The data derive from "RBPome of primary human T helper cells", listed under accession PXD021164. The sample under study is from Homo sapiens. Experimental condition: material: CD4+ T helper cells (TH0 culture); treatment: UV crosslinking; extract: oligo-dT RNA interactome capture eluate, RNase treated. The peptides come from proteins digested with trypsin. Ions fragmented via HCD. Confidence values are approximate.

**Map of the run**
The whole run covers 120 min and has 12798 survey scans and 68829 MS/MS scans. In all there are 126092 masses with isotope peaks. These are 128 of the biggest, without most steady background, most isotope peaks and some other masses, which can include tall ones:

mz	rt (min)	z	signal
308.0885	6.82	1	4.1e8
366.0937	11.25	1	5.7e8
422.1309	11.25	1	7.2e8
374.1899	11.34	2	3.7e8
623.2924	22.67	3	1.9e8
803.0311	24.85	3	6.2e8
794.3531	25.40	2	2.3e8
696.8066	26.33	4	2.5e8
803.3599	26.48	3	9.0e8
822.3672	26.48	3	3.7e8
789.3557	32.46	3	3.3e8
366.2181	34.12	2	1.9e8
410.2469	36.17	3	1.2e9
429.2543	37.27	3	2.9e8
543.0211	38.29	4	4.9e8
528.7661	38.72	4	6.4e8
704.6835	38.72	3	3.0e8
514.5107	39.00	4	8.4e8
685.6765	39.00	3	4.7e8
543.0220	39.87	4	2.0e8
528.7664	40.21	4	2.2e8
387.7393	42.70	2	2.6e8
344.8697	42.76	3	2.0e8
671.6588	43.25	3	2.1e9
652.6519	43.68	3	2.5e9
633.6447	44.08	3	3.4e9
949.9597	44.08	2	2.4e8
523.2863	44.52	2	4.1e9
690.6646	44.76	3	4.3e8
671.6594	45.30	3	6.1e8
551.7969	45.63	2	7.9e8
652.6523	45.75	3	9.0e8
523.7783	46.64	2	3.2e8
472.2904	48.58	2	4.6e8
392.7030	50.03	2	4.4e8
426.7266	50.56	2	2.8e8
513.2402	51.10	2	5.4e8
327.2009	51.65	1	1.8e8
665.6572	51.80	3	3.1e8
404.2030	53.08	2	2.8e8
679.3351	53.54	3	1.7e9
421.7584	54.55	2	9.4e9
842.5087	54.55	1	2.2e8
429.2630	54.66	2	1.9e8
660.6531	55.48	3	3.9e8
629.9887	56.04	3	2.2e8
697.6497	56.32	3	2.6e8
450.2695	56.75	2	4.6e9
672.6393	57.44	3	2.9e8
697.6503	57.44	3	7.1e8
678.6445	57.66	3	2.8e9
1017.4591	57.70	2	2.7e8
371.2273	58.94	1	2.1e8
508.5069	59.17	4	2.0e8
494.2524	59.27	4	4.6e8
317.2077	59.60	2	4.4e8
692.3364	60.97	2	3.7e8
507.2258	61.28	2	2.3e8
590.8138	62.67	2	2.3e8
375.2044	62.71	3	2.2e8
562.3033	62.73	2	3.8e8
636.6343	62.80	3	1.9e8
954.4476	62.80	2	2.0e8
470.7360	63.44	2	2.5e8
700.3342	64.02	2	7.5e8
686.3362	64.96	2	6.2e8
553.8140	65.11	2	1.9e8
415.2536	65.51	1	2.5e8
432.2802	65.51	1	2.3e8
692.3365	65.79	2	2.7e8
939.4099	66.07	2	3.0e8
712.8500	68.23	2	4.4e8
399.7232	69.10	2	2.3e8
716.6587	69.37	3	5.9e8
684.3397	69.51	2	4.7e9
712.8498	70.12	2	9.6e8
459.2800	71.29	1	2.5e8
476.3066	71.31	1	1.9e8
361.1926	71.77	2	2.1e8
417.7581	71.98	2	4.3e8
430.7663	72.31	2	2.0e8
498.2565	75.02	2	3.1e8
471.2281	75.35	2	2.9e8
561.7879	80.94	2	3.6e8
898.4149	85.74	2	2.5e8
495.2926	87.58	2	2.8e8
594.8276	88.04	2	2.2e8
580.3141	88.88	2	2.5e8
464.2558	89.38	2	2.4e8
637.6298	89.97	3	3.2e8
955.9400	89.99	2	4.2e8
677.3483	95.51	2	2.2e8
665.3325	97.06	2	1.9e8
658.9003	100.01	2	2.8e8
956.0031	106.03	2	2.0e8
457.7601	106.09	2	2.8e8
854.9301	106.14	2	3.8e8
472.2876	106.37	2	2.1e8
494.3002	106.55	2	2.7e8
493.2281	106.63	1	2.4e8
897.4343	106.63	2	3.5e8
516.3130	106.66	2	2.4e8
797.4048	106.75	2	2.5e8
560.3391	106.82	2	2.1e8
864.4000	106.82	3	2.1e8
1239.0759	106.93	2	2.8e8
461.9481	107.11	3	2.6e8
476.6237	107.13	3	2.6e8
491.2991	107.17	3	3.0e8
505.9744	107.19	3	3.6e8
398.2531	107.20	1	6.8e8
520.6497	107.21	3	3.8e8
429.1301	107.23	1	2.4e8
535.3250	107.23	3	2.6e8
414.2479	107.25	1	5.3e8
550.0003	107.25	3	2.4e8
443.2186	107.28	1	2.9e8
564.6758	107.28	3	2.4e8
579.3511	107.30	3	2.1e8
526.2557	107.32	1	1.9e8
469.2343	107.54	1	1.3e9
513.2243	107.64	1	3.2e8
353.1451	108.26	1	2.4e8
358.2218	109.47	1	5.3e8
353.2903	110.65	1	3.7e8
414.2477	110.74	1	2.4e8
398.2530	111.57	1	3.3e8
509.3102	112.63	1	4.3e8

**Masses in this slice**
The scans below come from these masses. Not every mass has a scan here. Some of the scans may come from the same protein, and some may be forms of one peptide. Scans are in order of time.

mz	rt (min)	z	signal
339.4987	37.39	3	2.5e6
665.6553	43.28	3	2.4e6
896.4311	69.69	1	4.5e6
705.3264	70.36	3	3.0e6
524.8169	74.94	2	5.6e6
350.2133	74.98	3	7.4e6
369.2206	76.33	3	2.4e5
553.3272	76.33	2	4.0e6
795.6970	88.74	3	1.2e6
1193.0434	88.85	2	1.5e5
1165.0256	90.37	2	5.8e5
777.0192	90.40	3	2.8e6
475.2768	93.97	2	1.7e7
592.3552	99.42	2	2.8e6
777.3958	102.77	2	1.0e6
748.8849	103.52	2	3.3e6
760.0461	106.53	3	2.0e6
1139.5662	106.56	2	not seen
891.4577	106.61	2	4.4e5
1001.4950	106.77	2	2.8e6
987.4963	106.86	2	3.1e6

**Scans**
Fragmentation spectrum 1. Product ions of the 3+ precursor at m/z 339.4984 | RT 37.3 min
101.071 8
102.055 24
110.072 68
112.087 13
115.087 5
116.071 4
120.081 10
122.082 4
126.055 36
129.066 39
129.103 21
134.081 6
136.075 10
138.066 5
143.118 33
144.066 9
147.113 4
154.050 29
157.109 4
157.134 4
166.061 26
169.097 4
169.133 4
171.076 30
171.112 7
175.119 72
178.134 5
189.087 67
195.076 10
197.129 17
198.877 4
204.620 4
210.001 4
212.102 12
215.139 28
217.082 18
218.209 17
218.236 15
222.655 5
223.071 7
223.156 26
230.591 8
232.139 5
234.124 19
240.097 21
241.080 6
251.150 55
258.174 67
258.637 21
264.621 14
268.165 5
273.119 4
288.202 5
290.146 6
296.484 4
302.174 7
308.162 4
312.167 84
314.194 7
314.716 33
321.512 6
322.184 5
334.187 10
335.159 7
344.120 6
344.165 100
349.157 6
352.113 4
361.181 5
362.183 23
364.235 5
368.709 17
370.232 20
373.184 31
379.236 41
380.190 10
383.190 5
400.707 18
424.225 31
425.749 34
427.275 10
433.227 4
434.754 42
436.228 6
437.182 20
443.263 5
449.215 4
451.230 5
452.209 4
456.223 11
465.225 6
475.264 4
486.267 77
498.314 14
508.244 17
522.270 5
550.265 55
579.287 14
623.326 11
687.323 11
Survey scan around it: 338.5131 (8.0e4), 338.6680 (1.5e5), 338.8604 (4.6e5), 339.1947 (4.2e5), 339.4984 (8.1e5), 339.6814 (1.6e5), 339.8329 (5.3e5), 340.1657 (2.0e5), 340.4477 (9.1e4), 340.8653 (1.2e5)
ID: SELHLM[+15.9949]DR, 0.99
Protein: Leucine-rich PPR motif-containing protein, mitochondrial (LRPPRC, P42704)
Peak assignments: imm(E) = 102.055, imm(H) = 110.072, imm(R-NH3) = 112.087, y1-H2O = 157.109, y1 = 175.119, a2 = 189.087, b2 = 217.082, y2-NH3 = 273.119, y2 = 290.146, a3 = 302.174, y5-CH4SO++ = 312.167, y5-H2O++ = 335.159, y5++ = 344.165, internal-ELH-H2O = 362.183, internal-LHL = 364.235, y6-CH4SO++ = 368.709, y3-CH4SO = 373.184, internal-ELH = 380.190, y6++ = 400.707, y7-CH4SO++ = 433.227, y3 = 437.182, b4-H2O = 449.215, y7-H2O++ = 456.223, y7++ = 465.225, y4-CH4SO = 486.267, y4 = 550.265, y5-CH4SO = 623.326, y5 = 687.323

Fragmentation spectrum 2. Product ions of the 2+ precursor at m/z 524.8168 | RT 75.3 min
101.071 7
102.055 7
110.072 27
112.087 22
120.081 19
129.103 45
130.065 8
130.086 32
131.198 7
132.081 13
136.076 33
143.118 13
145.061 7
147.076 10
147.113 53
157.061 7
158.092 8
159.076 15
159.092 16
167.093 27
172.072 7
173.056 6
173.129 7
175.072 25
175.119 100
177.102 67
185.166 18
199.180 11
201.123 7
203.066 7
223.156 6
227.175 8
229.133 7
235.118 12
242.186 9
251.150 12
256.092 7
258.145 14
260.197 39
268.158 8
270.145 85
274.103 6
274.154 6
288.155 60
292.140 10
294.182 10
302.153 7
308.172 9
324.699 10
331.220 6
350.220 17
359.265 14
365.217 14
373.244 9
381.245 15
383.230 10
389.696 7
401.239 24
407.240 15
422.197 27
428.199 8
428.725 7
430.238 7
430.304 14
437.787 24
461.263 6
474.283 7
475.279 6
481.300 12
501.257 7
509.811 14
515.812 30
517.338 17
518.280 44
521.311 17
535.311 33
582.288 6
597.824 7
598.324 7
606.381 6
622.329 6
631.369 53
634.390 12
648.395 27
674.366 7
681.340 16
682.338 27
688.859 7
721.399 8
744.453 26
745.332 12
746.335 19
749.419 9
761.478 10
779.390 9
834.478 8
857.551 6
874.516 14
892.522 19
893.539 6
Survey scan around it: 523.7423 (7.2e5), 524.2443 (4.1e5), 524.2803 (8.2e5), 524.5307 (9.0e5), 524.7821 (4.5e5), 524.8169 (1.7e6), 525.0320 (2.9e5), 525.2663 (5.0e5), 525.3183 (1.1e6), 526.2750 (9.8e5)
ID: SSLLLGFRR, 0.99
Protein: Leucine-rich PPR motif-containing protein, mitochondrial (LRPPRC, P42704)
Peak assignments: imm(R-NH3) = 112.087, imm(F) = 120.081, a2 = 147.076, b2-H2O = 157.061, y1-NH3 = 158.092, b2 = 175.072, y1 = 175.119, y4++ = 268.158, b3-H2O = 270.145, b3 = 288.155, y5++ = 324.699, y2 = 331.220, a4 = 373.244, y6++ = 381.245, b4-H2O = 383.230, b4 = 401.239, y7++ = 437.787, y3-NH3 = 461.263, internal-LGFR = 474.283, y8++ = 481.300, precursor-H2O++ = 515.812, y4-NH3 = 518.280, y4 = 535.311, y5-NH3 = 631.369, y5 = 648.395, y6-NH3 = 744.453, y6 = 761.478, b8 = 874.516

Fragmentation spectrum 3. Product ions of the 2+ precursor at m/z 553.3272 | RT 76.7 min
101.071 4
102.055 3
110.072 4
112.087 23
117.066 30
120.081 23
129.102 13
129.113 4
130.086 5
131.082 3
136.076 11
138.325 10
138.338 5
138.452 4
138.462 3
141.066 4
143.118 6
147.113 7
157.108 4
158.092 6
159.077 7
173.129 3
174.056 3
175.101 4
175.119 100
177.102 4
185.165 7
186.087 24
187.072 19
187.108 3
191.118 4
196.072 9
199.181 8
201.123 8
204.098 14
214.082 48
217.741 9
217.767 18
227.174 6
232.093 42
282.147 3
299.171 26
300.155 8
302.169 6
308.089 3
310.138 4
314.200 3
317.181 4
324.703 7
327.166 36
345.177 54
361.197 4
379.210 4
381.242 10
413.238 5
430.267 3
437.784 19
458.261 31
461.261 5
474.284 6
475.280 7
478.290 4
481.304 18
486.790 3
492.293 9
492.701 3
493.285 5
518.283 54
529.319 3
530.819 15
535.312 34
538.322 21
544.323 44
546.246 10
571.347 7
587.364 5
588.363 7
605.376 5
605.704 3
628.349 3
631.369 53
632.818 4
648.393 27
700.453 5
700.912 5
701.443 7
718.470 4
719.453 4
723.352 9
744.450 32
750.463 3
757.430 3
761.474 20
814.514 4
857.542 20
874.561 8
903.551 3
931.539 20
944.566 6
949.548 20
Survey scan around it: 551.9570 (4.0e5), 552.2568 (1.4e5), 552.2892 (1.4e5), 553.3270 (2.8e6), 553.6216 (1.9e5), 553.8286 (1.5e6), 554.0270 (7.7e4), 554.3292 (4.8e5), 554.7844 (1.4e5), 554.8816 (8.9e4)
Relative to scan 2, this peptide measures about 57.02 Da heavier. The peaks in common include scan 2's y1, y4, y5, y5++, y6, y6++, y7++ and y8++. Moved by the same mass: that scan's b2 to 232.093, b3 to 345.177, b4 to 458.261, b8 to 931.539.
ID: [+57.0215]-SSLLLGFRR, 0.90
Protein: Leucine-rich PPR motif-containing protein, mitochondrial (LRPPRC, P42704)
Peak assignments: imm(R-NH3) = 112.087, a1 = 117.066, imm(F) = 120.081, imm(R) = 129.113, y1-H2O = 157.108, y1-NH3 = 158.092, internal-SL-CO = 173.129, y1 = 175.119, internal-LL-CO = 199.181, internal-SL = 201.123, a2 = 204.098, b2-H2O = 214.082, internal-LL = 227.174, b2 = 232.093, a3 = 317.181, y5++ = 324.703, b3-H2O = 327.166, b3 = 345.177, internal-GFR = 361.197, y6++ = 381.242, a4 = 430.267, y7++ = 437.784, b4 = 458.261, y3-NH3 = 461.261, internal-LGFR = 474.284, y3 = 478.290, y8++ = 481.304, y4-NH3 = 518.283, y4 = 535.312, precursor-H2O++ = 544.323, b5 = 571.347, y5-NH3 = 631.369, y5 = 648.393, y6-NH3 = 744.450, b7-H2O = 757.430, y6 = 761.474, y7-NH3 = 857.542, y7 = 874.561, b8 = 931.539, y8-NH3 = 944.566

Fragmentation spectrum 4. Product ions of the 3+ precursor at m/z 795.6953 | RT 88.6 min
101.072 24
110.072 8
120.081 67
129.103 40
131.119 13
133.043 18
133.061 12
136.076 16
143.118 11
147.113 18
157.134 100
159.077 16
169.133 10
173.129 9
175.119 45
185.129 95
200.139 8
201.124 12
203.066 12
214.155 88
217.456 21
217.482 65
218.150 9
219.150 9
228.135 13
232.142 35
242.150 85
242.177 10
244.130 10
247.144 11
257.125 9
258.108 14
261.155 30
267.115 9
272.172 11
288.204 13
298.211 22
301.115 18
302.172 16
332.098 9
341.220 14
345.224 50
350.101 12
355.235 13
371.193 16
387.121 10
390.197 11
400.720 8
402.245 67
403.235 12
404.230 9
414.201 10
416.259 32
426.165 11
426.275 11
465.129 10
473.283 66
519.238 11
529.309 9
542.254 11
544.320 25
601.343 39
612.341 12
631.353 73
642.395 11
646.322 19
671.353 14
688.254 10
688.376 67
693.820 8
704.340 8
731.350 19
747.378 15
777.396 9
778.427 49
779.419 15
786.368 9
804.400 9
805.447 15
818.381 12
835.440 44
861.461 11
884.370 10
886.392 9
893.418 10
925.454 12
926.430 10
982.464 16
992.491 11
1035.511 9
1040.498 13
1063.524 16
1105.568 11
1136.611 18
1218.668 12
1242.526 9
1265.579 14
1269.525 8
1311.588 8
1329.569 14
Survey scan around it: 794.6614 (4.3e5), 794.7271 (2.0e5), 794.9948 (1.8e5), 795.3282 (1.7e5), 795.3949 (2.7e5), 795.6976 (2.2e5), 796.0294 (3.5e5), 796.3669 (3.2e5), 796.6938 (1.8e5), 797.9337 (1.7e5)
ID: AILQE[+57.0215]NGC[+57.0215]LSDSDM[+15.9949]FSQAGLR, 0.40; or [+57.0215]-AILQENGC[+57.0215]LSDSDM[+15.9949]FSQAGLR, 0.25
Protein: Leucine-rich PPR motif-containing protein, mitochondrial (LRPPRC, P42704), if the peptide is right
Peak assignments (first sequence): imm(Q) = 101.072, imm(F) = 120.081, imm(C(cam)) = 133.043, a2 = 157.134, y1 = 175.119, b2 = 185.129, internal-AGL = 242.150, internal-QAG = 257.125, y2 = 288.204, b3 = 298.211, y3 = 345.224, internal-SDM[+15.9949] = 350.101, internal-ILQ = 355.235, y4 = 416.259, b4 = 426.275, internal-DSDM[+15.9949] = 465.129, internal-LQE[+57.0215]N = 542.254, y5 = 544.320, b5 = 612.341, y6 = 631.353, y7 = 778.427, y8-CH4SO = 861.461, y8 = 925.454, y9 = 1040.498, y11 = 1242.526, y12-CH4SO = 1265.579, y12-H2O = 1311.588, y12 = 1329.569

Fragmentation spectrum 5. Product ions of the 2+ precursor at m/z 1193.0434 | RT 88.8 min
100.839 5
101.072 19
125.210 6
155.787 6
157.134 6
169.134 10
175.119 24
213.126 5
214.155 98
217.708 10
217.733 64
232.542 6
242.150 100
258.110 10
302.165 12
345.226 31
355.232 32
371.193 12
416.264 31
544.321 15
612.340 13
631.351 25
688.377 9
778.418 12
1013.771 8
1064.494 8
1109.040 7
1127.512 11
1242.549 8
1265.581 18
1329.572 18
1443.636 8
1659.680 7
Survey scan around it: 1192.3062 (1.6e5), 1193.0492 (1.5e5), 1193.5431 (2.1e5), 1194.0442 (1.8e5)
ID: [+57.0215]-AILQENGC[+57.0215]LSDSDM[+15.9949]FSQAGLR, 0.70
Protein: Leucine-rich PPR motif-containing protein, mitochondrial (LRPPRC, P42704), if the peptide is right
Peak assignments: a1 = 101.072, y1 = 175.119, a2 = 214.155, b2 = 242.150, internal-QE = 258.110, y3 = 345.226, b3 = 355.232, internal-LQE = 371.193, y4 = 416.264, y5 = 544.321, b5 = 612.340, y6 = 631.351, y7 = 778.418, y10 = 1127.512, y11 = 1242.549, y12-CH4SO = 1265.581, y12 = 1329.572, y15 = 1659.680

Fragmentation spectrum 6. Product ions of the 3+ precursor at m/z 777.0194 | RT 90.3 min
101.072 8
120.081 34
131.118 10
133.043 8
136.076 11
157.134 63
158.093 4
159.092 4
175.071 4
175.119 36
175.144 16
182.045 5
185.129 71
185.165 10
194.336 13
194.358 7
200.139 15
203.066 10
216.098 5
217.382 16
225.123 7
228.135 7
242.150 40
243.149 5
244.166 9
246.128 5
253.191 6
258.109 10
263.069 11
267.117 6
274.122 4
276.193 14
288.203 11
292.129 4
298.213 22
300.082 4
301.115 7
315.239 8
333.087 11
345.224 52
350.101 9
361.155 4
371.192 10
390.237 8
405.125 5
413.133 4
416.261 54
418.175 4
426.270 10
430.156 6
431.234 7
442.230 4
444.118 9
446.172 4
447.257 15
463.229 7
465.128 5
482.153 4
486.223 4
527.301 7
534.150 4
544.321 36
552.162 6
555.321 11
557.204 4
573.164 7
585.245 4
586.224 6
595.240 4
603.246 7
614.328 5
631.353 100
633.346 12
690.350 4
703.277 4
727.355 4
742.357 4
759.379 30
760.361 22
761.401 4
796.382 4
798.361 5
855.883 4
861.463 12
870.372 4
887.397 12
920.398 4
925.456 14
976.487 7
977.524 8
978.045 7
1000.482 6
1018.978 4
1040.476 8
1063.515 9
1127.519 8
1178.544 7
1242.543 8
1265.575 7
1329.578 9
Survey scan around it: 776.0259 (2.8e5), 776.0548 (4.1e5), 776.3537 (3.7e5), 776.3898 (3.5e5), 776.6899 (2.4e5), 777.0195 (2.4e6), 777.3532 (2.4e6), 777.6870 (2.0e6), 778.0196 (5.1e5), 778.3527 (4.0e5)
ID: AILQEN[+0.9840]GC[+57.0215]LSDSDM[+15.9949]FSQAGLR, 0.95
Protein: Leucine-rich PPR motif-containing protein, mitochondrial (LRPPRC, P42704)
Peak assignments: imm(Q) = 101.072, imm(F) = 120.081, imm(C(cam)) = 133.043, a2 = 157.134, y1-NH3 = 158.093, internal-SD-CO = 175.071, y1 = 175.119, b2 = 185.129, internal-SD = 203.066, internal-SQ = 216.098, internal-LQ = 242.150, internal-C[+57.0215]L-CO = 246.128, internal-QE = 258.109, internal-DM[+15.9949] = 263.069, internal-C[+57.0215]L = 274.122, y2 = 288.203, b3 = 298.213, internal-N[+0.9840]GC[+57.0215] = 333.087, y3 = 345.224, internal-SDM[+15.9949] = 350.101, internal-C[+57.0215]LS = 361.155, internal-LQE = 371.192, internal-SDSD = 405.125, y4 = 416.261, internal-GC[+57.0215]LS = 418.175, b4 = 426.270, internal-QEN[+0.9840]G = 430.156, y8-CH4SO++ = 431.234, internal-N[+0.9840]GC[+57.0215]L = 446.172, y8++ = 463.229, internal-DSDM[+15.9949] = 465.128, internal-LQEN[+0.9840] = 486.223, y5 = 544.321, b5 = 555.321, y6-NH3 = 614.328, y6 = 631.353, b7 = 727.355, y7-NH3 = 761.401, y8-CH4SO = 861.463, b8-NH3 = 870.372, b8 = 887.397, y8 = 925.456, y9-CH4SO = 976.487, b9 = 1000.482, y9 = 1040.476, y10-CH4SO = 1063.515, y10 = 1127.519, y11-CH4SO = 1178.544, y11 = 1242.543, y12-CH4SO = 1265.575, y12 = 1329.578

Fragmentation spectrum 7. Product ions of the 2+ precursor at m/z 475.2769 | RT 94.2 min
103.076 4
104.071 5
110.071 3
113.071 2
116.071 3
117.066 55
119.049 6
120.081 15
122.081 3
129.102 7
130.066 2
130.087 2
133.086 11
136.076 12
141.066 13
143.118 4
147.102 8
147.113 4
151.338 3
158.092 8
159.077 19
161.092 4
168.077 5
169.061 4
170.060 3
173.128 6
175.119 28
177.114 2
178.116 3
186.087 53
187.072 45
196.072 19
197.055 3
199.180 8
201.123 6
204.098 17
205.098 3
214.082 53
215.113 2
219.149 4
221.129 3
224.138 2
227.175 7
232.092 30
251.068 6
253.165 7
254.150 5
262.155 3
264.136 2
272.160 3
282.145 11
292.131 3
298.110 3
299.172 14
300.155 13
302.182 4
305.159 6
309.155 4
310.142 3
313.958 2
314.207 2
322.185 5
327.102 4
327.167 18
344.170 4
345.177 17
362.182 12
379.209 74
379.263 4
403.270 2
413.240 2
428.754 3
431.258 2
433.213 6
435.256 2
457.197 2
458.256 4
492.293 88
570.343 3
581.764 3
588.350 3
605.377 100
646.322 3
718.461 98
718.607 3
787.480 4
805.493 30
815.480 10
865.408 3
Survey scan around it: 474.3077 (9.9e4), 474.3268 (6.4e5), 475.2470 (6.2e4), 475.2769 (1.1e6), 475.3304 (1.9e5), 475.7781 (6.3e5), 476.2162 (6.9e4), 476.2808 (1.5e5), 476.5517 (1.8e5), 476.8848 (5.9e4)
Relative to scan 3, the neutral mass is about 156.10 Da lighter. The peaks in common include that scan's b2, b3, b4 and y1. Moved by the same mass: that scan's y3 to 322.185 (y2 here), y4 to 379.209 (y3 here), y5 to 492.293 (y4 here), y6 to 605.377 (y5 here), y7 to 718.461 (y6 here).
ID: [+57.0215]-SSLLLGFR, 0.90
Protein: Leucine-rich PPR motif-containing protein, mitochondrial (LRPPRC, P42704)
Peak assignments: a1 = 117.066, imm(F) = 120.081, y1-NH3 = 158.092, internal-SL-CO = 173.128, y1 = 175.119, internal-LL-CO = 199.180, internal-SL = 201.123, a2 = 204.098, internal-GF = 205.098, b2-H2O = 214.082, internal-LL = 227.175, b2 = 232.092, y2-NH3 = 305.159, internal-SLL = 314.207, y2 = 322.185, b3-H2O = 327.167, b3 = 345.177, y3-NH3 = 362.182, y3 = 379.209, b4 = 458.256, y4 = 492.293, y5-NH3 = 588.350, y5 = 605.377, y6 = 718.461, y7-H2O = 787.480, y7 = 805.493

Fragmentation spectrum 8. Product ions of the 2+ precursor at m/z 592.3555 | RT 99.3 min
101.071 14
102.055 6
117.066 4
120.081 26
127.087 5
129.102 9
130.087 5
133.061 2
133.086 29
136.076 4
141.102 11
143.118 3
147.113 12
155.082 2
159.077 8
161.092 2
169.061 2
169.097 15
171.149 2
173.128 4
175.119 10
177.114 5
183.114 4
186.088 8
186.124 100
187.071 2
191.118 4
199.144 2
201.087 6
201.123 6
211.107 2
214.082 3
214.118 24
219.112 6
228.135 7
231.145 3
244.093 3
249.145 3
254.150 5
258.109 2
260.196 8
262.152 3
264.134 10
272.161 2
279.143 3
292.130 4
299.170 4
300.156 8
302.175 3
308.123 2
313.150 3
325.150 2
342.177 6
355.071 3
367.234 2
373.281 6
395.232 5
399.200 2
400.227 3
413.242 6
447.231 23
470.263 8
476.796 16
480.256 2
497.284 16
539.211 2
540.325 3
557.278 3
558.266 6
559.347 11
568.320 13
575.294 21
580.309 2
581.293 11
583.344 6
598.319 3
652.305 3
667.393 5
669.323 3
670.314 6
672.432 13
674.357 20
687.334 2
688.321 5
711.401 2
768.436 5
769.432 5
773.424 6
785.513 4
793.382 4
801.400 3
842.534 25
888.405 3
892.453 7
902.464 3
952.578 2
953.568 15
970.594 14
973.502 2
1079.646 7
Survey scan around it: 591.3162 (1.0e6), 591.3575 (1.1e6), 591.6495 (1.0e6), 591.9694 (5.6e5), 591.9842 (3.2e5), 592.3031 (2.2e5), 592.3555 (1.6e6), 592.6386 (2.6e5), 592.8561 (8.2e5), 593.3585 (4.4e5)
ID: NVQGIIE[+57.0215]ILK, 0.90
Protein: Leucine-rich PPR motif-containing protein, mitochondrial (LRPPRC, P42704)
Peak assignments: imm(Q) = 101.071, y1-H2O = 129.102, y1-NH3 = 130.087, y1 = 147.113, a2 = 186.124, b2 = 214.118, y2 = 260.196, internal-QGI = 299.170, b3-NH3 = 325.150, b3 = 342.177, y3 = 373.281, b4 = 399.200, internal-IIE[+57.0215] = 413.242, internal-GIIE[+57.0215] = 470.263, y8-H2O++ = 476.796, y4 = 559.347, y5 = 672.432, y6 = 785.513, y7 = 842.534, y8-H2O = 952.578, y8-NH3 = 953.568, y8 = 970.594

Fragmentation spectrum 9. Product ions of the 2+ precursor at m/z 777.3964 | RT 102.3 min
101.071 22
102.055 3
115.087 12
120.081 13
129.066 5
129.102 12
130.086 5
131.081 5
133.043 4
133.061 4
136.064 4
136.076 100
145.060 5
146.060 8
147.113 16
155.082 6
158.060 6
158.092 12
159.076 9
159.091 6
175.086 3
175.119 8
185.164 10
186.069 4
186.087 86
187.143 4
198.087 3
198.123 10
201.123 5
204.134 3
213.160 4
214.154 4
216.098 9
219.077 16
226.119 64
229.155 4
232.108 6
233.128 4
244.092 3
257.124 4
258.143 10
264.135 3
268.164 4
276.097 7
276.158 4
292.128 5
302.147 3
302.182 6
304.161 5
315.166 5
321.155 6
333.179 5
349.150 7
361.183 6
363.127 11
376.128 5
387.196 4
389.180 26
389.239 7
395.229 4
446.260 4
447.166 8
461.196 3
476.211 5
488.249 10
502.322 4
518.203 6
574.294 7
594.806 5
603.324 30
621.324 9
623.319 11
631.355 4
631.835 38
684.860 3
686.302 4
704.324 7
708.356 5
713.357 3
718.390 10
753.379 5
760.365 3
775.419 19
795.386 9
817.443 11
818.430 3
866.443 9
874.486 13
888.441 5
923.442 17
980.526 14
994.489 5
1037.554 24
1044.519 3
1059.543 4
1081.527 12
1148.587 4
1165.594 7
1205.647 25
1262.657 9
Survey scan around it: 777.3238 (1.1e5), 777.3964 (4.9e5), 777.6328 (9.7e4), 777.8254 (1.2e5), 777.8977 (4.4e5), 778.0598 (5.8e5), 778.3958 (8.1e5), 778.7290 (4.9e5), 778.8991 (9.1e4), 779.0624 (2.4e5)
ID: unidentified

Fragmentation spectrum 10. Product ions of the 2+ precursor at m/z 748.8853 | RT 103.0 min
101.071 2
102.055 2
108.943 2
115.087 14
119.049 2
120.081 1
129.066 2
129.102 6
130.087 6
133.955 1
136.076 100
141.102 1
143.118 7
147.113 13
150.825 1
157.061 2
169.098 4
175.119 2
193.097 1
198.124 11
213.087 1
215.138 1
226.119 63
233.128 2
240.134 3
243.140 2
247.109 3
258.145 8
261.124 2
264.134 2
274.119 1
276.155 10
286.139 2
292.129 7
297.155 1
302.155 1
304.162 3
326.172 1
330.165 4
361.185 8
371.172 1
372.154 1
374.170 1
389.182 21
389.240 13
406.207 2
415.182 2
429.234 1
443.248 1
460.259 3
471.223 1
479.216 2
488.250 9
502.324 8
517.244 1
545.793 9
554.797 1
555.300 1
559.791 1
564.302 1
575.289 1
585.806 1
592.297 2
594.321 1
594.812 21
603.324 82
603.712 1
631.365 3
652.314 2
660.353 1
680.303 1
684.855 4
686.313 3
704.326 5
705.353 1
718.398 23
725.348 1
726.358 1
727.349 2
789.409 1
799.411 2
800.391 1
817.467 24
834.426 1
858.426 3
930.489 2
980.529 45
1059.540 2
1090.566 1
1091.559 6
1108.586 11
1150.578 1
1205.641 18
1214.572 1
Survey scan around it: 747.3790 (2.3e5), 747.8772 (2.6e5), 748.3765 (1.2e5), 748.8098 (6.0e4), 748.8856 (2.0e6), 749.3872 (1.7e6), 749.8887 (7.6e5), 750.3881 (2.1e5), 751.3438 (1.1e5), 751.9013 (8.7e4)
ID: AGYPQYVSEILEK, 0.99
Protein: Leucine-rich PPR motif-containing protein, mitochondrial (LRPPRC, P42704)
Peak assignments: a2 = 101.071, imm(E) = 102.055, b2 = 129.066, y1-H2O = 129.102, y1-NH3 = 130.087, imm(Y) = 136.076, y1 = 147.113, internal-PQ-CO = 198.124, internal-PQ = 226.119, internal-YP-CO = 233.128, y2-H2O = 258.145, internal-YP = 261.124, a3 = 264.134, b3-H2O = 274.119, y2 = 276.155, b3 = 292.129, internal-SEI = 330.165, a4 = 361.185, b4-H2O = 371.172, b4 = 389.182, y3 = 389.240, internal-VSEI = 429.234, internal-SEIL = 443.248, internal-YVSE = 479.216, internal-PQYV = 488.250, y4 = 502.324, b5 = 517.244, y9-H2O++ = 545.793, y9++ = 554.797, y9++ isotope = 555.300, y10-H2O++ = 594.321, y10-NH3++ = 594.812, y10++ = 603.324, y5 = 631.365, a6 = 652.314, b6 = 680.303, y11++ = 684.855, internal-PQYVSE = 704.326, y6 = 718.398, y7 = 817.467, y8 = 980.529, y9-NH3 = 1091.559, y9 = 1108.586, y10 = 1205.641

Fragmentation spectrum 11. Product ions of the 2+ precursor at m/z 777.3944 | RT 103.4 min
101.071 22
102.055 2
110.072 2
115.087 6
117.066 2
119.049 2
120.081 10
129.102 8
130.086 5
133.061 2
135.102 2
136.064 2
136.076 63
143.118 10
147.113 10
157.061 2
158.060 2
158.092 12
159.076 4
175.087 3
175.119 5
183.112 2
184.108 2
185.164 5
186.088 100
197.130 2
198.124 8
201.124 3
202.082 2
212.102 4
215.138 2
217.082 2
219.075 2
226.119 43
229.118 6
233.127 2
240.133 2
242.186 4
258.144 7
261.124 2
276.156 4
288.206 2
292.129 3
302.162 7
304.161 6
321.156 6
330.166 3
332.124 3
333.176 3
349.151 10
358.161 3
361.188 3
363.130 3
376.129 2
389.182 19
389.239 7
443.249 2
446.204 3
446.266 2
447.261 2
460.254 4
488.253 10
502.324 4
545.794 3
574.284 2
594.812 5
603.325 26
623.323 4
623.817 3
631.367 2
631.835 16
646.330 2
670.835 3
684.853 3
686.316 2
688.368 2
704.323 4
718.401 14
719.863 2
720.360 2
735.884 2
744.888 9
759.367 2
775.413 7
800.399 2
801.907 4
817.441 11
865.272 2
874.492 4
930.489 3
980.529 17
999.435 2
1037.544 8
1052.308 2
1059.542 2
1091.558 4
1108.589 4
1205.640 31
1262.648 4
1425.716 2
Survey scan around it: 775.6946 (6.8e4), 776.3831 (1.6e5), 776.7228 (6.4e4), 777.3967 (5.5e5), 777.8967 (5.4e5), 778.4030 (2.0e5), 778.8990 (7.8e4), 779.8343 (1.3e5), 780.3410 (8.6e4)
Against scan 10, this peptide measures about 57.02 Da heavier. The peaks in common include scan 10's y4, y5, y6, y8, y9, y10, y10++ and y11++. Moved by the same mass: that scan's b2 to 186.088, b3 to 349.151, b4 to 446.204.
ID: [+57.0215]-AGYPQYVSEILEK, 0.85
Protein: Leucine-rich PPR motif-containing protein, mitochondrial (LRPPRC, P42704)
Peak assignments: a1 = 101.071, imm(E) = 102.055, y1-H2O = 129.102, y1-NH3 = 130.086, imm(Y) = 136.076, y1 = 147.113, a2 = 158.092, b2 = 186.088, internal-PQ-CO = 198.124, internal-SE = 217.082, internal-PQ = 226.119, internal-YP-CO = 233.127, y2-H2O = 258.144, internal-YP = 261.124, y2 = 276.156, internal-QY = 292.129, a3 = 321.156, internal-SEI = 330.166, b3 = 349.151, internal-YPQ = 389.182, y3 = 389.239, internal-SEIL = 443.249, b4 = 446.204, internal-PQYV = 488.253, y4 = 502.324, y9-H2O++ = 545.794, y10-NH3++ = 594.812, y10++ = 603.325, y5 = 631.367, y11++ = 684.853, internal-PQYVSE = 704.323, y6 = 718.401, y8 = 980.529, y9-NH3 = 1091.558, y9 = 1108.589, y10 = 1205.640, y12 = 1425.716

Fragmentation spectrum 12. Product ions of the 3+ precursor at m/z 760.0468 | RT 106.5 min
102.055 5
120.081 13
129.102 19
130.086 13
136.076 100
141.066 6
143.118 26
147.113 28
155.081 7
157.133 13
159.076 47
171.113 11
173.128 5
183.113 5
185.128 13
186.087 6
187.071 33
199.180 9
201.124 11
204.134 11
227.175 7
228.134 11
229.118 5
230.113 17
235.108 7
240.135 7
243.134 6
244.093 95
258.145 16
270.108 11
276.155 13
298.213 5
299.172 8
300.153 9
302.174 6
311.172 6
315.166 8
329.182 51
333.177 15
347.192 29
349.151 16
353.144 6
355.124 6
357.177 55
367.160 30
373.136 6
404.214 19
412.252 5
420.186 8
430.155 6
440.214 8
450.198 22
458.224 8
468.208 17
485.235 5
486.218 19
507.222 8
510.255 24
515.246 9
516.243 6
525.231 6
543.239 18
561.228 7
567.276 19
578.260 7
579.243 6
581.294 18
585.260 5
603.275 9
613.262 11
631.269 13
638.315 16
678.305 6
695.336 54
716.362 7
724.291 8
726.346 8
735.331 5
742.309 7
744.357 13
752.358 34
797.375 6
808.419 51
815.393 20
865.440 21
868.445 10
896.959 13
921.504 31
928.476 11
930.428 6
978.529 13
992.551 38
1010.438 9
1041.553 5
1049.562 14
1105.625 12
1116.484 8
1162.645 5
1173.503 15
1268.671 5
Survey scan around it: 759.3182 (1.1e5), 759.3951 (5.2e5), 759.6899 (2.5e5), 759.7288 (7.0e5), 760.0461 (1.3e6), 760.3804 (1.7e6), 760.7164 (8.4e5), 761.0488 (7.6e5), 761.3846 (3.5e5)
ID: DAGIEPGPD[+57.0215]TYLALLNAYAEK, 0.50; or DAGIE[+57.0215]PGPDTYLALLNAYAEK, 0.20
Protein: Leucine-rich PPR motif-containing protein, mitochondrial (LRPPRC, P42704), if the peptide is right
Peak assignments (first sequence): imm(E) = 102.055, y1-H2O = 129.102, y1-NH3 = 130.086, imm(Y) = 136.076, internal-GI-CO = 143.118, y1 = 147.113, internal-PG = 155.081, internal-LA-CO = 157.133, a2 = 159.076, internal-GI = 171.113, internal-LA = 185.128, internal-NA = 186.087, b2 = 187.071, internal-LL-CO = 199.180, internal-LL = 227.175, internal-LN = 228.134, internal-AY = 235.108, internal-IE = 243.134, b3 = 244.093, y2-H2O = 258.145, internal-PD[+57.0215] = 270.108, y2 = 276.155, internal-LAL = 298.213, internal-LNA = 299.172, internal-GIE = 300.153, y3-H2O = 329.182, y3 = 347.192, internal-NAY = 349.151, b4 = 357.177, internal-ALLN = 412.252, internal-NAYA = 420.186, a5 = 458.224, b5-H2O = 468.208, b5 = 486.218, y4 = 510.255, internal-PGPD[+57.0215]T = 525.231, y5 = 581.294, y6-NH3 = 678.305, y6 = 695.336, y7 = 808.419, y16++ = 896.959, y8 = 921.504, b10 = 1010.438, y10 = 1105.625, b11 = 1173.503

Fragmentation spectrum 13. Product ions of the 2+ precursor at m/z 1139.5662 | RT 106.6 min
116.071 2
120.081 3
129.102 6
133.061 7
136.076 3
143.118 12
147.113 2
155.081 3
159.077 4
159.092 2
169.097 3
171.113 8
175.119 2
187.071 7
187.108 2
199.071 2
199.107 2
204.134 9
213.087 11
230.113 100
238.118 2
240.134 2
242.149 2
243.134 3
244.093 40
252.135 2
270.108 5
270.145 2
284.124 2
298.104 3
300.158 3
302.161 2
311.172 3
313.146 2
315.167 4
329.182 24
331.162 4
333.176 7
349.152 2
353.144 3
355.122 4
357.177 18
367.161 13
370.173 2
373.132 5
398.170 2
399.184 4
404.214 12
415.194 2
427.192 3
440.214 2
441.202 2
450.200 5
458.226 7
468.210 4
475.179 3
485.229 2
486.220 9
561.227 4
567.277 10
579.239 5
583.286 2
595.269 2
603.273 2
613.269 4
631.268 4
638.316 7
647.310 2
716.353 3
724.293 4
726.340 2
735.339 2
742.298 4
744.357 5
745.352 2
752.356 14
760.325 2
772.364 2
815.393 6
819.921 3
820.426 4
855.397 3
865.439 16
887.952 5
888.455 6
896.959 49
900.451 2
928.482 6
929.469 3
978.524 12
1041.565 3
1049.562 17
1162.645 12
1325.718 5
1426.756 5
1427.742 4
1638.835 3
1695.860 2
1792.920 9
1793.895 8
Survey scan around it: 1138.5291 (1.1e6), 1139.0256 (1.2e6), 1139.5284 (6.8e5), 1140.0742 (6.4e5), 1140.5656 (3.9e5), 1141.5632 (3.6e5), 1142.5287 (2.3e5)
ID: DAGIEPGPDTYLALLNAYAE[+57.0215]K, 0.70
Protein: Leucine-rich PPR motif-containing protein, mitochondrial (LRPPRC, P42704), if the peptide is right
Peak assignments: y1-H2O = 129.102, imm(Y) = 136.076, internal-GI-CO = 143.118, y1 = 147.113, internal-PG = 155.081, a2 = 159.077, internal-GI = 171.113, b2 = 187.071, internal-PD = 213.087, internal-AGI = 242.149, internal-IE = 243.134, b3 = 244.093, internal-PGP = 252.135, internal-GPD = 270.108, internal-EPG = 284.124, internal-GIE = 300.158, y2-H2O = 315.167, a4 = 329.182, y2 = 333.176, internal-NAY = 349.152, b4 = 357.177, internal-PGPD = 367.161, y3 = 404.214, a5 = 458.226, b5-H2O = 468.210, b5 = 486.220, y4 = 567.277, internal-PGPDTY = 631.268, y5 = 638.316, y6 = 752.356, y14++ = 819.921, y14++ isotope = 820.426, y7 = 865.439, y16-H2O++ = 887.952, y16-H2O++ isotope = 888.455, y16++ = 896.959, y8 = 978.524, y9 = 1049.562, y10 = 1162.645, y11 = 1325.718, y12 = 1426.756, y14 = 1638.835, y15 = 1695.860, y16 = 1792.920

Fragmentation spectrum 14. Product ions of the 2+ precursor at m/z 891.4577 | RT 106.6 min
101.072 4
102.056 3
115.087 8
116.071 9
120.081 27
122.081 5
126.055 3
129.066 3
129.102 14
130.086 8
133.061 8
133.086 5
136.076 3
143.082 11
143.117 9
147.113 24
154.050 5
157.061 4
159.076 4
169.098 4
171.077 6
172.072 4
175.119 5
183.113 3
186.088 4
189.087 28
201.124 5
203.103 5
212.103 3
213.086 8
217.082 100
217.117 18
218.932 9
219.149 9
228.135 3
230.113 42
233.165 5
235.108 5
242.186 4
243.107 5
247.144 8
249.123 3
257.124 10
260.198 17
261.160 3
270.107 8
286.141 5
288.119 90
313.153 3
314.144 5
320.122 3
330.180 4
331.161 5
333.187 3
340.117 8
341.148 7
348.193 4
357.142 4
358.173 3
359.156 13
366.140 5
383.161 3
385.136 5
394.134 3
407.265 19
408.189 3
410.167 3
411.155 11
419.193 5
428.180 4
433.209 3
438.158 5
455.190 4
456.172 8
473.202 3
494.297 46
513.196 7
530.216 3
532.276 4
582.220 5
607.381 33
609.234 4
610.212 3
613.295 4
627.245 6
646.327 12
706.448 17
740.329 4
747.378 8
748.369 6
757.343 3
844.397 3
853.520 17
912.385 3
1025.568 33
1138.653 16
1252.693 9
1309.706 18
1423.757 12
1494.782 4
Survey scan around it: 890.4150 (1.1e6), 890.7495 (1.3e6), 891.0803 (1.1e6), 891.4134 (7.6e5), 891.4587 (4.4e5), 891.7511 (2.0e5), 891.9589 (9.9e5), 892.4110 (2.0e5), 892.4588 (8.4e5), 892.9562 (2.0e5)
ID: SEAANGNLD[+57.0215]FVLSFLK, 0.90
Protein: Leucine-rich PPR motif-containing protein, mitochondrial (LRPPRC, P42704)
Peak assignments: imm(E) = 102.056, internal-AA-CO = 115.087, imm(F) = 120.081, y1-H2O = 129.102, y1-NH3 = 130.086, internal-AA = 143.082, y1 = 147.113, internal-NG = 172.072, internal-LS-H2O = 183.113, internal-AN = 186.088, a2 = 189.087, internal-LS = 201.124, b2 = 217.082, internal-FV-CO = 219.149, internal-NL = 228.135, internal-FL-CO = 233.165, internal-SF = 235.108, y2-H2O = 242.186, internal-ANG = 243.107, internal-FV = 247.144, internal-AAN = 257.124, y2 = 260.198, internal-FL = 261.160, b3-H2O = 270.107, internal-LD[+57.0215] = 286.141, b3 = 288.119, internal-AANG = 314.144, internal-D[+57.0215]F = 320.122, internal-LSF-H2O = 330.180, a4 = 331.161, b4-H2O = 341.148, internal-LSF = 348.193, b4 = 359.156, y3 = 407.265, internal-D[+57.0215]FV = 419.193, internal-LD[+57.0215]F = 433.209, b5-H2O = 455.190, b5-NH3 = 456.172, b5 = 473.202, y4 = 494.297, b6-NH3 = 513.196, b6 = 530.216, internal-LD[+57.0215]FV = 532.276, y5 = 607.381, b7-NH3 = 627.245, y6 = 706.448, b8-NH3 = 740.329, b8 = 757.343, y7 = 853.520, y8 = 1025.568, y9 = 1138.653, y10 = 1252.693, y11 = 1309.706, y12 = 1423.757, y13 = 1494.782

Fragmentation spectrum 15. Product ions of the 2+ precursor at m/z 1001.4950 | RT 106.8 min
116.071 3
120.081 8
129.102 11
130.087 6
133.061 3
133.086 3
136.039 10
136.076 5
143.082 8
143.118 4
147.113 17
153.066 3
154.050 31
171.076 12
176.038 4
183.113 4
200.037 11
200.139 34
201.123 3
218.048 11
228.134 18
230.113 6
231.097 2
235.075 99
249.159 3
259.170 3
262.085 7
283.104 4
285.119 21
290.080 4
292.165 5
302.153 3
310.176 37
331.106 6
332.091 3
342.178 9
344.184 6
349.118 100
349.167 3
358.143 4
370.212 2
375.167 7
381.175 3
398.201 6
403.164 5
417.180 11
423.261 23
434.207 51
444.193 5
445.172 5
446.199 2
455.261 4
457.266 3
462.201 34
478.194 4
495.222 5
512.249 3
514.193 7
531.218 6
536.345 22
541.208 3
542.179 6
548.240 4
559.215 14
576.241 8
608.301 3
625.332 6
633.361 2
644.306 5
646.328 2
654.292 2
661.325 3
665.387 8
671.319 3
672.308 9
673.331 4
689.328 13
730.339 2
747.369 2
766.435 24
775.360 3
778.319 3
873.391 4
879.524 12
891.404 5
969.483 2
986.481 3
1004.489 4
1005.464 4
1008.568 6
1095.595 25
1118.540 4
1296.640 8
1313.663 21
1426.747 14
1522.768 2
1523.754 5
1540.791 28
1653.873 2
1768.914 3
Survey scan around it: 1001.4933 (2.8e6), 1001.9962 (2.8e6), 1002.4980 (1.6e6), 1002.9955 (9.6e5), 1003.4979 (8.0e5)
ID: SM[+15.9949]NINLW[+31.9898]SEITELLYK, 0.90
Protein: Leucine-rich PPR motif-containing protein, mitochondrial (LRPPRC, P42704)
Peak assignments: y1-H2O = 129.102, y1-NH3 = 130.087, imm(Y) = 136.076, y1 = 147.113, b2-CH4SO = 171.076, internal-NI-CO = 200.139, internal-NI = 228.134, internal-TE = 231.097, b2 = 235.075, internal-M[+15.9949]N = 262.085, b3-CH4SO = 285.119, y2-H2O = 292.165, y2 = 310.176, b3-H2O = 331.106, b3-NH3 = 332.091, internal-NIN = 342.178, internal-EIT = 344.184, b3 = 349.118, internal-M[+15.9949]NI = 375.167, b4-CH4SO = 398.201, y3 = 423.261, a4 = 434.207, b4-H2O = 444.193, b4-NH3 = 445.172, internal-NINL = 455.261, internal-ITEL = 457.266, b4 = 462.201, b5-CH4SO = 512.249, y4 = 536.345, internal-LW[+31.9898]SE = 548.240, b5-NH3 = 559.215, b5 = 576.241, b6-CH4SO = 625.332, y5 = 665.387, b6-H2O = 671.319, b6-NH3 = 672.308, b6 = 689.328, y6 = 766.435, y7 = 879.524, y8 = 1008.568, y9 = 1095.595, y10-NH3 = 1296.640, y10 = 1313.663, y11 = 1426.747, y12-H2O = 1522.768, y12-NH3 = 1523.754, y12 = 1540.791, y13 = 1653.873

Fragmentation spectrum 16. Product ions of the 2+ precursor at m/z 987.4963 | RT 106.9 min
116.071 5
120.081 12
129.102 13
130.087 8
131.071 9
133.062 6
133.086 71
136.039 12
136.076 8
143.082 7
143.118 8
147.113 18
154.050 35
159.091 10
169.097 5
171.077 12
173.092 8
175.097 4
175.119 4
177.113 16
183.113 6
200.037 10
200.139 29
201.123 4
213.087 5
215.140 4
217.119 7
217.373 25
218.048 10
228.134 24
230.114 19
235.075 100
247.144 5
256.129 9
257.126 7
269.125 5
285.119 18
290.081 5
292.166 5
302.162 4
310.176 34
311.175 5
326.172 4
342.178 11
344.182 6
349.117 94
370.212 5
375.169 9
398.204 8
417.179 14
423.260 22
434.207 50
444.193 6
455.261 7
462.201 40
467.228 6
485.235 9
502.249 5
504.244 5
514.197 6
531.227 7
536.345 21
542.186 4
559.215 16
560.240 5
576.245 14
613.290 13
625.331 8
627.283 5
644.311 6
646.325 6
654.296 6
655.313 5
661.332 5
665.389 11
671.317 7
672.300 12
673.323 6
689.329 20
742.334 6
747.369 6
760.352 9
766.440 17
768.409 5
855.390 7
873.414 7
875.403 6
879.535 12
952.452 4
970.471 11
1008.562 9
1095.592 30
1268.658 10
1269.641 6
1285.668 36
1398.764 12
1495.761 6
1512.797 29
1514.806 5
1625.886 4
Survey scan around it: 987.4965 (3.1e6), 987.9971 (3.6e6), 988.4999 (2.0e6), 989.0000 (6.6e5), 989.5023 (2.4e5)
Against scan 15, the neutral mass is about 28.00 Da lighter. Recurring here: scan 15's y1, y2, y3, y4, y5, y6, y8 and y9. Shifted by that mass: scan 15's y10 to 1285.668, y11 to 1398.764, y12 to 1512.797, y13 to 1625.886.
ID: SM[+15.9949]NINLW[+3.9949]SEITELLYK, 0.90
Protein: Leucine-rich PPR motif-containing protein, mitochondrial (LRPPRC, P42704)
Peak assignments: y1-H2O = 129.102, y1-NH3 = 130.087, imm(Y) = 136.076, y1 = 147.113, imm(W) = 159.091, b2-CH4SO = 171.077, internal-NI-CO = 200.139, internal-IT = 215.140, internal-NI = 228.134, b2 = 235.075, b3-CH4SO = 285.119, y2-H2O = 292.166, y2 = 310.176, internal-EIT-H2O = 326.172, internal-NIN = 342.178, internal-EIT = 344.182, b3 = 349.117, internal-M[+15.9949]NI = 375.169, b4-CH4SO = 398.204, y3 = 423.260, a4 = 434.207, b4-H2O = 444.193, internal-NINL = 455.261, b4 = 462.201, y4 = 536.345, b5-NH3 = 559.215, b5 = 576.245, b6-CH4SO = 625.331, a6 = 661.332, y5 = 665.389, b6-H2O = 671.317, b6-NH3 = 672.300, b6 = 689.329, y6 = 766.440, y8 = 1008.562, y9 = 1095.592, y10 = 1285.668, y11 = 1398.764, y12-NH3 = 1495.761, y12 = 1512.797, y13 = 1625.886

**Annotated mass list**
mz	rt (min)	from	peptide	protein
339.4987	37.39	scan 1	SELHLM[+15.9949]DR	LRPPRC
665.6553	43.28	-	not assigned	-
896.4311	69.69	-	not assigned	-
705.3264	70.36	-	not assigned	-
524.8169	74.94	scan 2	SSLLLGFRR	LRPPRC
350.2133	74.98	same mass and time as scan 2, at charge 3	SSLLLGFRR	LRPPRC
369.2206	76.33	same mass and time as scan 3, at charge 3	[+57.0215]-SSLLLGFRR	LRPPRC
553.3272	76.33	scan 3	[+57.0215]-SSLLLGFRR	LRPPRC
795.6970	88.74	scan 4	AILQE[+57.0215]NGC[+57.0215]LSDSDM[+15.9949]FSQAGLR (only a guess)	LRPPRC, if the peptide is right
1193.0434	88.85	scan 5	[+57.0215]-AILQENGC[+57.0215]LSDSDM[+15.9949]FSQAGLR (uncertain)	LRPPRC, if the peptide is right
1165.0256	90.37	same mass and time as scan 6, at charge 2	AILQEN[+0.9840]GC[+57.0215]LSDSDM[+15.9949]FSQAGLR	LRPPRC
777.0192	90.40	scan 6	AILQEN[+0.9840]GC[+57.0215]LSDSDM[+15.9949]FSQAGLR	LRPPRC
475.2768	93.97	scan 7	[+57.0215]-SSLLLGFR	LRPPRC
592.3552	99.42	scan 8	NVQGIIE[+57.0215]ILK	LRPPRC
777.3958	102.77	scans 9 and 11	[+57.0215]-AGYPQYVSEILEK	LRPPRC
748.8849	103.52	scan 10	AGYPQYVSEILEK	LRPPRC
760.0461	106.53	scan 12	DAGIEPGPD[+57.0215]TYLALLNAYAEK (uncertain)	LRPPRC, if the peptide is right
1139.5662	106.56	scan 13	DAGIEPGPDTYLALLNAYAE[+57.0215]K (uncertain)	LRPPRC, if the peptide is right
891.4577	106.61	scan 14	SEAANGNLD[+57.0215]FVLSFLK	LRPPRC
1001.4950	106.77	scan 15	SM[+15.9949]NINLW[+31.9898]SEITELLYK	LRPPRC
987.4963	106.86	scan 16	SM[+15.9949]NINLW[+3.9949]SEITELLYK	LRPPRC

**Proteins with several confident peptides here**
- Scans 1, 2, 3, 6, 7, 8, 10, 11, 14, 15 and 16: 8 peptides of Leucine-rich PPR motif-containing protein, mitochondrial (LRPPRC, P42704). These scans cover residues 296-303, 315-327, 454-463, 493-529 and 542-566 of its 1394 residues. Scans 4, 5, 12 and 13 may belong here too.